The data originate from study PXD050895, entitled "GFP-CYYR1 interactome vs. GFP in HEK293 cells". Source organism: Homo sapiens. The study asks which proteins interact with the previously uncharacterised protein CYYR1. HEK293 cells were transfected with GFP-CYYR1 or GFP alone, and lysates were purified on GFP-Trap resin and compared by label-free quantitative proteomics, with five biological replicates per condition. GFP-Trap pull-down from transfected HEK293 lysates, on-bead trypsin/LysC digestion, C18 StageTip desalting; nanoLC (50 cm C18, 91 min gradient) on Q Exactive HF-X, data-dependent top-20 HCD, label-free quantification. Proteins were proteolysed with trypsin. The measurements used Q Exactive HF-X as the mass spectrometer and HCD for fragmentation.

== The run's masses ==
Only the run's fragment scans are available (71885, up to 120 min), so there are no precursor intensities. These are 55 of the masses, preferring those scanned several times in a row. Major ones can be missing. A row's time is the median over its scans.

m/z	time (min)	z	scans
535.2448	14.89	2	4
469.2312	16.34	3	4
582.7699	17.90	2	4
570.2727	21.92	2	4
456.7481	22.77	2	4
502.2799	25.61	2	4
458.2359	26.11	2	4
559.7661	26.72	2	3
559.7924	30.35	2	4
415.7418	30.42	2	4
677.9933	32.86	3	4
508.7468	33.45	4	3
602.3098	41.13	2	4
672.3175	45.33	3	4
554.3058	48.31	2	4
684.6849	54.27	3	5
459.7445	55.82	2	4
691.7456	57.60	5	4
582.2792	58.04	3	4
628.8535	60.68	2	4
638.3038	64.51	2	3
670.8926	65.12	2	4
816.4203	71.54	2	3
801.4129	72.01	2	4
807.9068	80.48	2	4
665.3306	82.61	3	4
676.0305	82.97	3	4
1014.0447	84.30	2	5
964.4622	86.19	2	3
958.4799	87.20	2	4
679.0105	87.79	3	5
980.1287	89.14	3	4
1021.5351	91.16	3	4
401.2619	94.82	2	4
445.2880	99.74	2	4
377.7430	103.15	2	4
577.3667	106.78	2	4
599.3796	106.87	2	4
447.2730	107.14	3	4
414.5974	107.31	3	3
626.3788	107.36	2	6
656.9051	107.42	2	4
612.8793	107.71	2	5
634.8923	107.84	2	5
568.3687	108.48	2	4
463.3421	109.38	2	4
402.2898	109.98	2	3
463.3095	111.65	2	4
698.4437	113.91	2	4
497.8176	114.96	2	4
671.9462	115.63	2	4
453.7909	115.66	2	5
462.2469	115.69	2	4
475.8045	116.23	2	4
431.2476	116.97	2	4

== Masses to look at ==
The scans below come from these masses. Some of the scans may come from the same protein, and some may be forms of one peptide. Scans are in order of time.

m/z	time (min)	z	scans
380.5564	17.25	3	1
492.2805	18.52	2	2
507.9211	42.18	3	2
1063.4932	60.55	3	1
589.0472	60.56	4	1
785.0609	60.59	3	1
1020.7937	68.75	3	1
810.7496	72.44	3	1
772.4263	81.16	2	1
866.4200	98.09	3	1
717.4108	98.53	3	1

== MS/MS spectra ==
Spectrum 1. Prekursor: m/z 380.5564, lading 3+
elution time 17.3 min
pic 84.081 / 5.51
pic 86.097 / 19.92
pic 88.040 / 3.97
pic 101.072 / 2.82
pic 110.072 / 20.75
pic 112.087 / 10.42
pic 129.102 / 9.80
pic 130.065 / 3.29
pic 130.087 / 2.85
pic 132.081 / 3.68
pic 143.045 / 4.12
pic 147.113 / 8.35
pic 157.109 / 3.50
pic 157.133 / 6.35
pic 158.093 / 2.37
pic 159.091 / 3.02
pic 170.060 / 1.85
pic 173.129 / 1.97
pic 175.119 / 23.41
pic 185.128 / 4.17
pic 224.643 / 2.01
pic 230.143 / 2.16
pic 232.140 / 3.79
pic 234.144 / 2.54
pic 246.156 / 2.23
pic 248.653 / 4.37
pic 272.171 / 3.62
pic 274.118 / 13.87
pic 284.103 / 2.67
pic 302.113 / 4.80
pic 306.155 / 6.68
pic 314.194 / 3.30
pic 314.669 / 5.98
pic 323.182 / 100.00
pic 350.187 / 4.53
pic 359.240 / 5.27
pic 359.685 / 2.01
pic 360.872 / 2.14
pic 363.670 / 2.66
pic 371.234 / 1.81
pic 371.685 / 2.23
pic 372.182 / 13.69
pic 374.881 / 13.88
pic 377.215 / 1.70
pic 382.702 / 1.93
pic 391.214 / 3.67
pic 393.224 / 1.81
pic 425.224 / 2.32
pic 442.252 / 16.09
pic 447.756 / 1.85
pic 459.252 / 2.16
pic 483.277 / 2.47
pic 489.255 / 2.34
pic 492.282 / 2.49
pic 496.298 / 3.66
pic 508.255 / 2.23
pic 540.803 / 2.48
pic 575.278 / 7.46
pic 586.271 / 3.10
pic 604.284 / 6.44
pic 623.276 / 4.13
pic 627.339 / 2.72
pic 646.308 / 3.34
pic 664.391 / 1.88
Peptide: RRYPAHLAR
Conf.: very strong, 99%
From: dCTP pyrophosphatase 1 (DCTPP1, Q9H773)
Matched peaks: {"86.097": "Imm-L/I", "110.072": "Imm-H", "112.087": "Imm-R-NH3", "157.109": "b2++", "158.093": "y1-NH3+", "175.119": "y1+", "246.156": "y2+", "248.653": "y4++", "306.155": "internal PAH", "359.240": "y3+", "374.881": "parent-NH3+++", "382.702": "b6-NH3++", "391.214": "b6++", "393.224": "internal AHLA", "447.756": "b7++", "483.277": "b8++", "492.282": "y8++", "496.298": "y4+", "627.339": "b5-NH3+", "664.391": "y6+"}

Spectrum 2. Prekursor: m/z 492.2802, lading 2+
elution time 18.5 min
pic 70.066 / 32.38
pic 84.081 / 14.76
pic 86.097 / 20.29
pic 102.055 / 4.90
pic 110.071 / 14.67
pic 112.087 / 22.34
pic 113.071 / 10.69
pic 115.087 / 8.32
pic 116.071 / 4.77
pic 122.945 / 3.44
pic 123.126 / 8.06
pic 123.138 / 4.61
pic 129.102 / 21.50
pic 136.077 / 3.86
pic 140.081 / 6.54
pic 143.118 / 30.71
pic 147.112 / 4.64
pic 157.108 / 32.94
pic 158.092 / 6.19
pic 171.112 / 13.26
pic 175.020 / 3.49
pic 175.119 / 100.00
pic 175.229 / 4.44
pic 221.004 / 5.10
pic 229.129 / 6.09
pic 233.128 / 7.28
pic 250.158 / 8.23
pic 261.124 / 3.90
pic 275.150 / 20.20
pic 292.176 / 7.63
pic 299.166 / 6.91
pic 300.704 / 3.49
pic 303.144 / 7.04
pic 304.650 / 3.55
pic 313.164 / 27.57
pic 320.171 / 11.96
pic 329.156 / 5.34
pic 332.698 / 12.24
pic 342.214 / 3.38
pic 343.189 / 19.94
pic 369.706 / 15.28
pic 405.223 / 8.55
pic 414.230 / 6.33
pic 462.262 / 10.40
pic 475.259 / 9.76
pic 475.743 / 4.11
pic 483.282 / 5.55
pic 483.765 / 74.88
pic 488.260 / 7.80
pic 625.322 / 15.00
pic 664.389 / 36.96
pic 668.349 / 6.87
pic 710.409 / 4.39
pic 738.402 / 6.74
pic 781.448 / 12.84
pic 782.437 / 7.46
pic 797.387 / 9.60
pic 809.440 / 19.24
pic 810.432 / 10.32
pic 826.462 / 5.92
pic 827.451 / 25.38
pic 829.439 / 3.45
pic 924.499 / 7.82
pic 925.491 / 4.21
Compared with scan 1, this peptide measures about 156.10 Da lighter. Shared peaks include that scan's y1+ and y6+. Moved by the same mass, divided by the ion's charge: that scan's b6++ to 313.164 (b5++ here), b7++ to 369.706 (b6++ here), b8++ to 405.223 (b7++ here), y8++ to 414.230 (y7++ here).
Peptide: RYPAHLAR
Conf.: very strong, 99%
From: dCTP pyrophosphatase 1 (DCTPP1, Q9H773)
Matched peaks: {"70.066": "Imm-P", "86.097": "Imm-L/I", "110.071": "Imm-H", "112.087": "Imm-R-NH3", "136.077": "Imm-Y", "157.108": "y1-H2O+", "158.092": "y1-NH3+", "175.119": "y1+", "229.129": "y2-NH3+", "233.128": "internal YP-CO", "261.124": "internal YP", "292.176": "a2+", "303.144": "b2-NH3+", "304.650": "b5-NH3++", "313.164": "b5++", "320.171": "b2+", "332.698": "y6++", "342.214": "y3-NH3+", "369.706": "b6++", "405.223": "b7++", "414.230": "y7++", "483.765": "parent-NH3++", "488.260": "b4+", "625.322": "b5+", "664.389": "y6+", "710.409": "a6+", "738.402": "b6+", "781.448": "a7+", "809.440": "b7+", "810.432": "y7-NH3+", "827.451": "y7+"}

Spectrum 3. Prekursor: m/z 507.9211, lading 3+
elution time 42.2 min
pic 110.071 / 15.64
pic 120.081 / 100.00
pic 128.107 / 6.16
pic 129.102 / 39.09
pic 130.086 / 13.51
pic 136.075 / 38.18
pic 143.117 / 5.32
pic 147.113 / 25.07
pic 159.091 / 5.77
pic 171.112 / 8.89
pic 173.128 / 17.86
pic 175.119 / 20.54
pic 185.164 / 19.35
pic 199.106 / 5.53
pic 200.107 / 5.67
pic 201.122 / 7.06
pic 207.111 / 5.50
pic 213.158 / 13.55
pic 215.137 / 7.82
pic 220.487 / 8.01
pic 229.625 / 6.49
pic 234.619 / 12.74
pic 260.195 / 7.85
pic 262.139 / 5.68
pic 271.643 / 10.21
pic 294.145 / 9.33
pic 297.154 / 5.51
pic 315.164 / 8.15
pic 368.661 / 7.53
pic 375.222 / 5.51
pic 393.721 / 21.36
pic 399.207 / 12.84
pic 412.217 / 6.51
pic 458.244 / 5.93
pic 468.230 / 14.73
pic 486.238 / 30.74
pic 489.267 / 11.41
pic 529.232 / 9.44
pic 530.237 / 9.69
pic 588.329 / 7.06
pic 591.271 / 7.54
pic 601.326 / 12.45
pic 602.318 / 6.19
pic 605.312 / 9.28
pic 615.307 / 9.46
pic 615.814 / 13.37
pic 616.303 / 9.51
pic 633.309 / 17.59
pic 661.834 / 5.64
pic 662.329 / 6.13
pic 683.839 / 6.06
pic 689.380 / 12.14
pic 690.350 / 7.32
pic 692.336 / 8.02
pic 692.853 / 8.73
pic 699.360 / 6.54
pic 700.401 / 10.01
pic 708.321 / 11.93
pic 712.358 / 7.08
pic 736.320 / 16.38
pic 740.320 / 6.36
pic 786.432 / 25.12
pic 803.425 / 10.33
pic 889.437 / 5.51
Peptide: RNQSFCPTVNLDK
Conf.: very strong, 99%
From: Large ribosomal subunit protein uL15 (RPL27A, P46776)
Matched peaks: {"120.081": "Imm-F", "129.102": "y1-H2O+", "130.086": "y1-NH3+", "147.113": "y1+", "171.112": "internal PT-CO", "173.128": "internal TV-CO", "199.106": "internal PT", "200.107": "b3++", "201.122": "internal TV", "234.619": "b4-H2O++", "262.139": "y2+", "297.154": "internal TVN-H2O", "315.164": "internal TVN", "368.661": "b6++", "375.222": "y3+", "393.721": "y7++", "399.207": "b3+", "412.217": "internal PTVN", "458.244": "a4+", "468.230": "b4-H2O+", "486.238": "b4+", "489.267": "y4+", "588.329": "y5+", "605.312": "a5+", "615.307": "b5-H2O+", "633.309": "b5+", "689.380": "y6+", "708.321": "a6+", "736.320": "b6+", "786.432": "y7+", "889.437": "y8+"}

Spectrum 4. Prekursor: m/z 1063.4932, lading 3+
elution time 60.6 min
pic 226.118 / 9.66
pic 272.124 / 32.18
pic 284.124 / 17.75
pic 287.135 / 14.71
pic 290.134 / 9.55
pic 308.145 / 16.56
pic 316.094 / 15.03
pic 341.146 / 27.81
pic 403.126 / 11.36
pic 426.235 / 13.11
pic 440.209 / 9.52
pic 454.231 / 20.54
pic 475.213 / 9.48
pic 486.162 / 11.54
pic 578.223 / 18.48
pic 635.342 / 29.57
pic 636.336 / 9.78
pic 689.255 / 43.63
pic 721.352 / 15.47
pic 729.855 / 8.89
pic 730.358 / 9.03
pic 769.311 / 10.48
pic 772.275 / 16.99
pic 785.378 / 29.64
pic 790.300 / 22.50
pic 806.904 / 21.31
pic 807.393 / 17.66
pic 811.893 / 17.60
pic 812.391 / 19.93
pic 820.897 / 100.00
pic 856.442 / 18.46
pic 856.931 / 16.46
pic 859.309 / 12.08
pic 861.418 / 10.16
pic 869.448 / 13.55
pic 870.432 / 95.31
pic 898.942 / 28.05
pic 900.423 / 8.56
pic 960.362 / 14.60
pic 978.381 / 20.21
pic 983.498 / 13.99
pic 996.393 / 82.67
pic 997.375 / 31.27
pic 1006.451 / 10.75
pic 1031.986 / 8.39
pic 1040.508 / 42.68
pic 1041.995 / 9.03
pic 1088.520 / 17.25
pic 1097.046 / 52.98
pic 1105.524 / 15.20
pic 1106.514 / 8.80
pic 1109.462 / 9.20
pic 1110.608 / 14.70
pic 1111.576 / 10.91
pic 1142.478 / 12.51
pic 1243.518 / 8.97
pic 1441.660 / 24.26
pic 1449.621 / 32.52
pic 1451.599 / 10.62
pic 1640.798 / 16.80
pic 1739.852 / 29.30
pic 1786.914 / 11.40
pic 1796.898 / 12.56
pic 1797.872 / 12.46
Peptide: KYTELPHGAISEDQAVGPADIPCDSTGQTST
Conf.: strong, 90%
From: dCTP pyrophosphatase 1 (DCTPP1, Q9H773)
Matched peaks: {"226.118": "internal GPA", "284.124": "internal PAD", "287.135": "internal TGQ", "290.134": "y3-H2O+", "308.145": "y3+", "316.094": "internal PCD", "341.146": "internal GPAD", "403.126": "internal PCDS", "475.213": "y5-H2O+", "635.342": "b5+", "721.352": "b13++", "785.378": "b14++", "811.893": "b15-H2O++", "812.391": "b15-NH3++", "820.897": "b15++", "861.418": "b16-H2O++", "869.448": "b7+", "870.432": "b16++", "898.942": "b17++", "978.381": "y10-H2O+", "996.393": "y10+", "1031.986": "b20-NH3++", "1040.508": "b20++", "1088.520": "b21-NH3++", "1097.046": "b21++", "1109.462": "y11+", "1110.608": "b10+", "1449.621": "y15+", "1640.798": "b15+", "1739.852": "b16+", "1796.898": "b17+"}

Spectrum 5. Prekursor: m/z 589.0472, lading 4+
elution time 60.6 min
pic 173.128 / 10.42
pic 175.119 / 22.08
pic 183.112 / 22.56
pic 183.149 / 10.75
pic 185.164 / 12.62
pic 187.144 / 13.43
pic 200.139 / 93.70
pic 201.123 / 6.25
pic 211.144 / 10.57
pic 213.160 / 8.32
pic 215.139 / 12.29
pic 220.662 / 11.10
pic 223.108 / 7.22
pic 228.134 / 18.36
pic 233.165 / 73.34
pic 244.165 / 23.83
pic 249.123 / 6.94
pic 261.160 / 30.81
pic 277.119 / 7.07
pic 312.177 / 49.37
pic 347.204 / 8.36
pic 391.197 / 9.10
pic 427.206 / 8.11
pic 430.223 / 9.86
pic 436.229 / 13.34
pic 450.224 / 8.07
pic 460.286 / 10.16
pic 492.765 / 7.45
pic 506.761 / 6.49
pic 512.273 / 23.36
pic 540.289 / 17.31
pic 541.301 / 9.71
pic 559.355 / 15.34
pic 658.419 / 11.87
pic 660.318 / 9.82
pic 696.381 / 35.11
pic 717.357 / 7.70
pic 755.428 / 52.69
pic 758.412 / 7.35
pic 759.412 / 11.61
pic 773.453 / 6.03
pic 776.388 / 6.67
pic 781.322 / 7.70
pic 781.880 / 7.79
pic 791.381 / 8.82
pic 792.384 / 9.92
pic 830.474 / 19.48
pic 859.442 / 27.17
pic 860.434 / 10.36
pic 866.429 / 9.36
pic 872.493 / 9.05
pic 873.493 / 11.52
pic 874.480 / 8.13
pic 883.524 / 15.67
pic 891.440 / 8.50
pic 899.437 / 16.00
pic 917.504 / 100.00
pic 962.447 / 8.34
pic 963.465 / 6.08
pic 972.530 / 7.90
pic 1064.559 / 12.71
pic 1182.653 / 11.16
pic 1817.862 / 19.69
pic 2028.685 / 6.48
Peptide: NLYSQDNQHAPLLYGVLDHR
Conf.: very strong, 99%
From: DNA-directed RNA polymerase III subunit RPC1 (POLR3A, O14802)
Matched peaks: {"175.119": "y1+", "200.139": "a2+", "228.134": "b2+", "312.177": "y2+", "391.197": "b3+", "427.206": "y3+", "430.223": "y7++", "540.289": "y4+", "696.381": "y6+", "859.442": "y7+", "972.530": "y8+", "1182.653": "y10+"}

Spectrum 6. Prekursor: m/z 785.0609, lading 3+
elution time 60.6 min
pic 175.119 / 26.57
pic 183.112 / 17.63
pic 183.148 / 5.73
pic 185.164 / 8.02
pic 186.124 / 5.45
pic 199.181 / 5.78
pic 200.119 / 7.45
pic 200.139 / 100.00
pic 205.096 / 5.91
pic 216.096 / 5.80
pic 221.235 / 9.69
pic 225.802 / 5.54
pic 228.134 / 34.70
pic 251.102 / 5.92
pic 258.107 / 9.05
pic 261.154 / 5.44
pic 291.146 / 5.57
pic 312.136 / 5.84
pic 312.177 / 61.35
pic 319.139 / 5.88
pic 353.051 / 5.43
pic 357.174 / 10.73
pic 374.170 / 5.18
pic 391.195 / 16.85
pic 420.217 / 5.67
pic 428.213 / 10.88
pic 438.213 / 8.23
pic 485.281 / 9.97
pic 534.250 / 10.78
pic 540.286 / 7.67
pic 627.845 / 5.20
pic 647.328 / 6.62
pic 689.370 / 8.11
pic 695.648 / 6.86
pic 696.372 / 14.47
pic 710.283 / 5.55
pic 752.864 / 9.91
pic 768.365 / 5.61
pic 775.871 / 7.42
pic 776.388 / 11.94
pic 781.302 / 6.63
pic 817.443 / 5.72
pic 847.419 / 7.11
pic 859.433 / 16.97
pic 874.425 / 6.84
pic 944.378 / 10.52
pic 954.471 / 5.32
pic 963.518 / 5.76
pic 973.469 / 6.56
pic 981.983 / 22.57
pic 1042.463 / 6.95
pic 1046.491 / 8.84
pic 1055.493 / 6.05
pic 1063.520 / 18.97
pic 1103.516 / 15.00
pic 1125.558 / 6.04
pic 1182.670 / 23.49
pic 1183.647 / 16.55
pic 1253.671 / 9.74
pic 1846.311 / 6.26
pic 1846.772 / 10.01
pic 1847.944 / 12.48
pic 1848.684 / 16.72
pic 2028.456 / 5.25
The same neutral mass as scan 5, at another charge and at about the same time. Shared peaks include that scan's b2+, b3+, y1+, y2+, y4+, y6+, y7+ and y10+.
Peptide: NLYSQDNQHAPLLYGVLDHR
Conf.: strong, 90%
From: DNA-directed RNA polymerase III subunit RPC1 (POLR3A, O14802)
Matched peaks: {"175.119": "y1+", "200.139": "a2+", "205.096": "y3-H2O++", "216.096": "internal SQ", "228.134": "b2+", "251.102": "internal YS", "312.177": "y2+", "374.170": "b3-NH3+", "391.195": "b3+", "540.286": "y4+", "696.372": "y6+", "859.433": "y7+", "973.469": "y17-NH3++", "981.983": "y17++", "1063.520": "y18++", "1182.670": "y10+", "1253.671": "y11+"}

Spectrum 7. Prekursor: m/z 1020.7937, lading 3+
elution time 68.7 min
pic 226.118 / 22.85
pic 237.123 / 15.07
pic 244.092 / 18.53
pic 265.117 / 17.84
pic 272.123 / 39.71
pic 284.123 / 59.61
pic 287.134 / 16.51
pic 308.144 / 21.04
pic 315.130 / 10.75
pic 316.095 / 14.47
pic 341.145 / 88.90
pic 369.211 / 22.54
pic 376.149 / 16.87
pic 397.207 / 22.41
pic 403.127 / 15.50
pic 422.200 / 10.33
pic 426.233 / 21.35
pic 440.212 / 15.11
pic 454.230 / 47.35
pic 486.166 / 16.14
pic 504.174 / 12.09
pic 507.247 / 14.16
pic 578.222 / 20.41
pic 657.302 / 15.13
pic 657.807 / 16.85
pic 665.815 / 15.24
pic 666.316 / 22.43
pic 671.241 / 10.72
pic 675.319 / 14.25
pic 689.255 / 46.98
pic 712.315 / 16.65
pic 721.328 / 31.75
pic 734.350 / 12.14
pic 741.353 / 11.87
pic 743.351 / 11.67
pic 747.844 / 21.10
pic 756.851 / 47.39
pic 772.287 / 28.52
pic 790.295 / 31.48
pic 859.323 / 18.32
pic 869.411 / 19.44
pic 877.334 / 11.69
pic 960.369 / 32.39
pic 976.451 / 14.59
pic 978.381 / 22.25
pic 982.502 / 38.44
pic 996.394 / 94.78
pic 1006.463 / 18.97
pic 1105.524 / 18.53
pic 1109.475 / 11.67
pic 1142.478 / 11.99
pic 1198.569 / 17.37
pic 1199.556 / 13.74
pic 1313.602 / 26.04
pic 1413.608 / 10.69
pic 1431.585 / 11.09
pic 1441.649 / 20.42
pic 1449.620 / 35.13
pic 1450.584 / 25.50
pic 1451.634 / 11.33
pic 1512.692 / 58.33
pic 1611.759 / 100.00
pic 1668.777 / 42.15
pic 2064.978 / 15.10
Compared with scan 4, this peptide measures about 128.10 Da lighter. Recurring here: that scan's y3+, y10+, y11+ and y15+. Shifted by that mass, divided by the ion's charge: that scan's b5+ to 507.247 (b4+ here), b7+ to 741.353 (b6+ here), b10+ to 982.502 (b9+ here), b13++ to 657.302 (b12++ here), b14++ to 721.328 (b13++ here).
Peptide: YTELPHGAISEDQAVGPADIPCDSTGQTST
Conf.: strong, 90%
From: dCTP pyrophosphatase 1 (DCTPP1, Q9H773)
Matched peaks: {"226.118": "internal GPA", "237.123": "a2+", "244.092": "internal DQ", "265.117": "b2+", "284.123": "internal PAD", "287.134": "internal TGQ", "308.144": "y3+", "315.130": "internal DQA", "316.095": "internal PCD", "341.145": "internal GPAD", "376.149": "b3-H2O+", "397.207": "internal PADI", "403.127": "internal PCDS", "504.174": "internal PCDST", "507.247": "b4+", "657.302": "b12++", "657.807": "b12++ isotope", "721.328": "b13++", "741.353": "b6+", "747.844": "b14-H2O++", "756.851": "b14++", "869.411": "b8+", "976.451": "b19++", "978.381": "y10-H2O+", "982.502": "b9+", "996.394": "y10+", "1109.475": "y11+", "1198.569": "b11+", "1313.602": "b12+", "1441.649": "b13+", "1449.620": "y15+", "1512.692": "b14+", "1611.759": "b15+", "1668.777": "b16+", "2064.978": "b20+"}

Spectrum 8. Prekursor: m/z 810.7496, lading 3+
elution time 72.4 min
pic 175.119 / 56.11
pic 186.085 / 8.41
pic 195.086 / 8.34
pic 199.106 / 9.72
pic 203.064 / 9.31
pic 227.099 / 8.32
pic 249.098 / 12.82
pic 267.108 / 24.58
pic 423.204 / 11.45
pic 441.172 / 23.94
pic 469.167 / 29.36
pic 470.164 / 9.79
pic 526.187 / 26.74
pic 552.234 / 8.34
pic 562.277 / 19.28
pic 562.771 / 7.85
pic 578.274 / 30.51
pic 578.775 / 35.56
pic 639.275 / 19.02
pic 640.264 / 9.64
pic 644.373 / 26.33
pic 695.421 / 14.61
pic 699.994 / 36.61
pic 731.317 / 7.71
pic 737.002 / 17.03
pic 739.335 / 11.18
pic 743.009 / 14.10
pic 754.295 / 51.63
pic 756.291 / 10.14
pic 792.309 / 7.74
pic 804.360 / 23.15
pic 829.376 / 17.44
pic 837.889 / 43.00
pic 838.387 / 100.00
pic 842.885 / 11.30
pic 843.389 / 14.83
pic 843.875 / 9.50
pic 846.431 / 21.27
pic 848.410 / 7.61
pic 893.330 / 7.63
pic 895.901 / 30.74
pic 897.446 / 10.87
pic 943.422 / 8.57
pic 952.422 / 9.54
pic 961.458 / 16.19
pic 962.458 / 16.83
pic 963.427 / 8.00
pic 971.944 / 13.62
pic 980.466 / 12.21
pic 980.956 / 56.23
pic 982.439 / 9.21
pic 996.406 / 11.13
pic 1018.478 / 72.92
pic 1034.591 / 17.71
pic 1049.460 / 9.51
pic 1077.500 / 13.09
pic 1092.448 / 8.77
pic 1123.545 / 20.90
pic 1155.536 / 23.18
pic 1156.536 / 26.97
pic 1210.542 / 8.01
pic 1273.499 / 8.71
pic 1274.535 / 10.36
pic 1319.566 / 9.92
Peptide: KVTPIDSPPVWSPEGYMALQSK
Conf.: weak, 60%
From: Protein PRRC2B (PRRC2B, Q5JSZ5), if the peptide is right
Matched peaks: {"562.277": "y10++", "897.446": "y8+", "1034.591": "b10+", "1123.545": "y10+"}

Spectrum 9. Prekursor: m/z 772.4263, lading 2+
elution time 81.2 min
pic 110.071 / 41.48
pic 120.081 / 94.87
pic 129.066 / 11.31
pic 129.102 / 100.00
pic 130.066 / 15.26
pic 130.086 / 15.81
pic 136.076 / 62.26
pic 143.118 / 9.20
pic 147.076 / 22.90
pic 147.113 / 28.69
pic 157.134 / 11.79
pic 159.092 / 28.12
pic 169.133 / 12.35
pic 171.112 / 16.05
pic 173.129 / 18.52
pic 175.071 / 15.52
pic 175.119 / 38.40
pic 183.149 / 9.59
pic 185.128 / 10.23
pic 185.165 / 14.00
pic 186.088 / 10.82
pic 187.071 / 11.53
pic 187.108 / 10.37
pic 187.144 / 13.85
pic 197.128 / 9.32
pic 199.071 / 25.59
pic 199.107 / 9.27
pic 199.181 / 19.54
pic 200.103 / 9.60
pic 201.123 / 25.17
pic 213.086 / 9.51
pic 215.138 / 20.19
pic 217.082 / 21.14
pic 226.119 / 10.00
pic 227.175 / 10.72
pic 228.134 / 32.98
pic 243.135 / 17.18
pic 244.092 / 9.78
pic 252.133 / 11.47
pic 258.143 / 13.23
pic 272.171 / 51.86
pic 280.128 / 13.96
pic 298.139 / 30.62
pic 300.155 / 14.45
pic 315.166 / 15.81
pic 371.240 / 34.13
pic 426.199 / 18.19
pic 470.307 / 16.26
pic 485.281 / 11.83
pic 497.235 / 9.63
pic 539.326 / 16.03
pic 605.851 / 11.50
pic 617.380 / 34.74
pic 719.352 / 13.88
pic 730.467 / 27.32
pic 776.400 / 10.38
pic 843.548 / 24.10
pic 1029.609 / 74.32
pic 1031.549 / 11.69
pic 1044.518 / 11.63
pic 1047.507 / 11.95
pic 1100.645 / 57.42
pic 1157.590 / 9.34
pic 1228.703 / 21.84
Peptide: ESVQAGELLFVVPR
Conf.: very strong, 99%
From: N-lysine methyltransferase SETD6 (SETD6, Q8TBK2)
Matched peaks: {"120.081": "Imm-F", "129.066": "internal AG", "169.133": "internal VP-CO", "175.119": "y1+", "187.071": "internal GE", "187.108": "internal SV", "197.128": "internal VP", "199.071": "b2-H2O+", "199.181": "internal LL-CO", "200.103": "internal QA", "215.138": "internal EL-CO", "217.082": "b2+", "227.175": "internal LL", "228.134": "internal VQ", "243.135": "internal EL", "272.171": "y2+", "298.139": "b3-H2O+", "300.155": "internal GEL", "315.166": "internal SVQ", "371.240": "y3+", "426.199": "b4-H2O+", "470.307": "y4+", "497.235": "b5-H2O+", "605.851": "y11-H2O++", "617.380": "y5+", "730.467": "y6+", "843.548": "y7+", "1029.609": "y9+", "1100.645": "y10+", "1228.703": "y11+"}

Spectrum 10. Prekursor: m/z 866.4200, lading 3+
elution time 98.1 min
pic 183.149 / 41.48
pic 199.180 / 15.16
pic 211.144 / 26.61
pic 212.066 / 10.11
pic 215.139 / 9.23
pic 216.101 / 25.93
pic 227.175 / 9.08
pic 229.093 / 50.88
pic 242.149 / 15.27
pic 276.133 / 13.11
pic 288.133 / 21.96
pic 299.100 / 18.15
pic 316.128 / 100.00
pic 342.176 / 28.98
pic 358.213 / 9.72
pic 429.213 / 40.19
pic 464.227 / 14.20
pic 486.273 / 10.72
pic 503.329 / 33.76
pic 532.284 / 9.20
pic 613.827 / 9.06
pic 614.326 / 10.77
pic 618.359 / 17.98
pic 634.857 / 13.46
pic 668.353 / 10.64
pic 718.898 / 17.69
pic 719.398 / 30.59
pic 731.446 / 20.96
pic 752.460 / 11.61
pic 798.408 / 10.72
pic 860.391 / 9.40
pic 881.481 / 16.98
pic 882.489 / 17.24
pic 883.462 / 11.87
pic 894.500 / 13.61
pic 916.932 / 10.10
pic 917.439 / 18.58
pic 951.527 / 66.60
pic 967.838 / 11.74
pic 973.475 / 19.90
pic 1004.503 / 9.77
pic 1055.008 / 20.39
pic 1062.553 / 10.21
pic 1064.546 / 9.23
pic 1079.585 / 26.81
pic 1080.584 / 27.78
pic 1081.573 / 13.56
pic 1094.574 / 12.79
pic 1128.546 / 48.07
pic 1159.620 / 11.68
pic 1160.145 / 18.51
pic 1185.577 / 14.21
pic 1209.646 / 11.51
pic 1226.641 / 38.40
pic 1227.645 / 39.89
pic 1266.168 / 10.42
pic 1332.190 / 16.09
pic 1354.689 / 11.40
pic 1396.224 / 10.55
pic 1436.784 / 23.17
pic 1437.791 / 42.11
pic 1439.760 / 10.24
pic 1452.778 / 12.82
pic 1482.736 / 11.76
Peptide: NNIFYILLRDWGQNEAADAMSR
Conf.: strong, 90%
From: DNA-directed RNA polymerase III subunit RPC1 (POLR3A, O14802)
Matched peaks: {"212.066": "b2-NH3+", "229.093": "b2+", "342.176": "b3+", "464.227": "y4+", "860.391": "y15++", "916.932": "y16++", "917.439": "y16++ isotope", "973.475": "y17++", "1055.008": "y18++", "1128.546": "y19++"}
Probably mixed in: WELLQQMNVGTRPINLEPIFQGYIDSLKR, charge 4, m/z 865.46; its peaks: b2+ 316.128, b3+ 429.213, y4+ 503.329, b6+ 798.408, y7+ 894.500, y8+ 951.527, y9+ 1079.585, y10+ 1226.641, y12+ 1436.784

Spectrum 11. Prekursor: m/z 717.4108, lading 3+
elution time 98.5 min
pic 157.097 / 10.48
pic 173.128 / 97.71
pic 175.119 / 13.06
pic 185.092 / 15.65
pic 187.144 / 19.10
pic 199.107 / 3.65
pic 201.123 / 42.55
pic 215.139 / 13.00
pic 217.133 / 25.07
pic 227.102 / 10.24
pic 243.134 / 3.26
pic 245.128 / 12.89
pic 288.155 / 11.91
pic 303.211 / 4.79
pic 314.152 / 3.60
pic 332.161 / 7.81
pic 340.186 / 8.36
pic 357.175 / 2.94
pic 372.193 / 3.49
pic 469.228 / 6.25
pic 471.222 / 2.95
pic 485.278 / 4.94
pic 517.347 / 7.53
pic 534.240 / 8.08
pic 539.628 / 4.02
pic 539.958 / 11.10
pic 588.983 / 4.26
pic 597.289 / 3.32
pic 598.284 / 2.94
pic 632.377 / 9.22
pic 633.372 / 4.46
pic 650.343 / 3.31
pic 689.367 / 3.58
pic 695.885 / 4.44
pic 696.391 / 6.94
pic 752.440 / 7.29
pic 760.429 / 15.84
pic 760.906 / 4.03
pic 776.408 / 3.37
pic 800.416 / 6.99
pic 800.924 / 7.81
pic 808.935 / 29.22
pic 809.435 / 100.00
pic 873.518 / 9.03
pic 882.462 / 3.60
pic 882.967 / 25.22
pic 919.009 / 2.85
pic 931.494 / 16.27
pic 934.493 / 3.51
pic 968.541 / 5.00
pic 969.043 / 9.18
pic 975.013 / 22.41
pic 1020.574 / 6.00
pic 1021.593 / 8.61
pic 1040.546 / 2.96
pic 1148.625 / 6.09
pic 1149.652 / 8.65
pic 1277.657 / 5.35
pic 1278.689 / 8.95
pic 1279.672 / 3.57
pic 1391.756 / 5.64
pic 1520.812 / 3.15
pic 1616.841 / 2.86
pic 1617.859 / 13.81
Peptide: TLVEQLLSLLNSSPGPPTRK
Conf.: strong, 90%
From: HEAT repeat-containing protein 5A (HEATR5A, Q86XA9)
Matched peaks: {"187.144": "a2+", "215.139": "b2+", "303.211": "y2+", "752.440": "y7+", "919.009": "y17++", "968.541": "y18++", "969.043": "y18++ isotope", "1040.546": "y10+"}
Probably mixed in: SISPFPELEQFLQDTIKR, charge 3, m/z 716.71; its peaks: y1+ 175.119, b2+ 201.123, b3+ 288.155, y4+ 517.347, y6+ 760.429, y7+ 873.518, y8+ 1020.574

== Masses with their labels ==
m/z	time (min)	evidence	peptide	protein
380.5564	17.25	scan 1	RRYPAHLAR	DCTPP1
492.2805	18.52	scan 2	RYPAHLAR	DCTPP1
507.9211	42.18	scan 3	RNQSFCPTVNLDK	RPL27A
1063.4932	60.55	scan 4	KYTELPHGAISEDQAVGPADIPCDSTGQTST	DCTPP1
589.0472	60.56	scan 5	NLYSQDNQHAPLLYGVLDHR	POLR3A
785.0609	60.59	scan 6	NLYSQDNQHAPLLYGVLDHR	POLR3A
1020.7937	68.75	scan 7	YTELPHGAISEDQAVGPADIPCDSTGQTST	DCTPP1
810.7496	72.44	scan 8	KVTPIDSPPVWSPEGYMALQSK (uncertain)	PRRC2B, if the peptide is right
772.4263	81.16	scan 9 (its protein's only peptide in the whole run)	ESVQAGELLFVVPR	SETD6 (rests on one peptide)
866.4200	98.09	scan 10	NNIFYILLRDWGQNEAADAMSR	POLR3A
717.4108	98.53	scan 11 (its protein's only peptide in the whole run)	TLVEQLLSLLNSSPGPPTRK	HEATR5A (rests on one peptide)

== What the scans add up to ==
- Scans 1, 2, 4 and 7: 4 peptides of dCTP pyrophosphatase 1 (DCTPP1, Q9H773). These scans cover residues 127-135 and 140-170 of its 170 residues.
- Scans 5, 6 and 10: 2 peptides of DNA-directed RNA polymerase III subunit RPC1 (POLR3A, O14802). These scans cover residues 40-59 and 661-682 of its 1390 residues.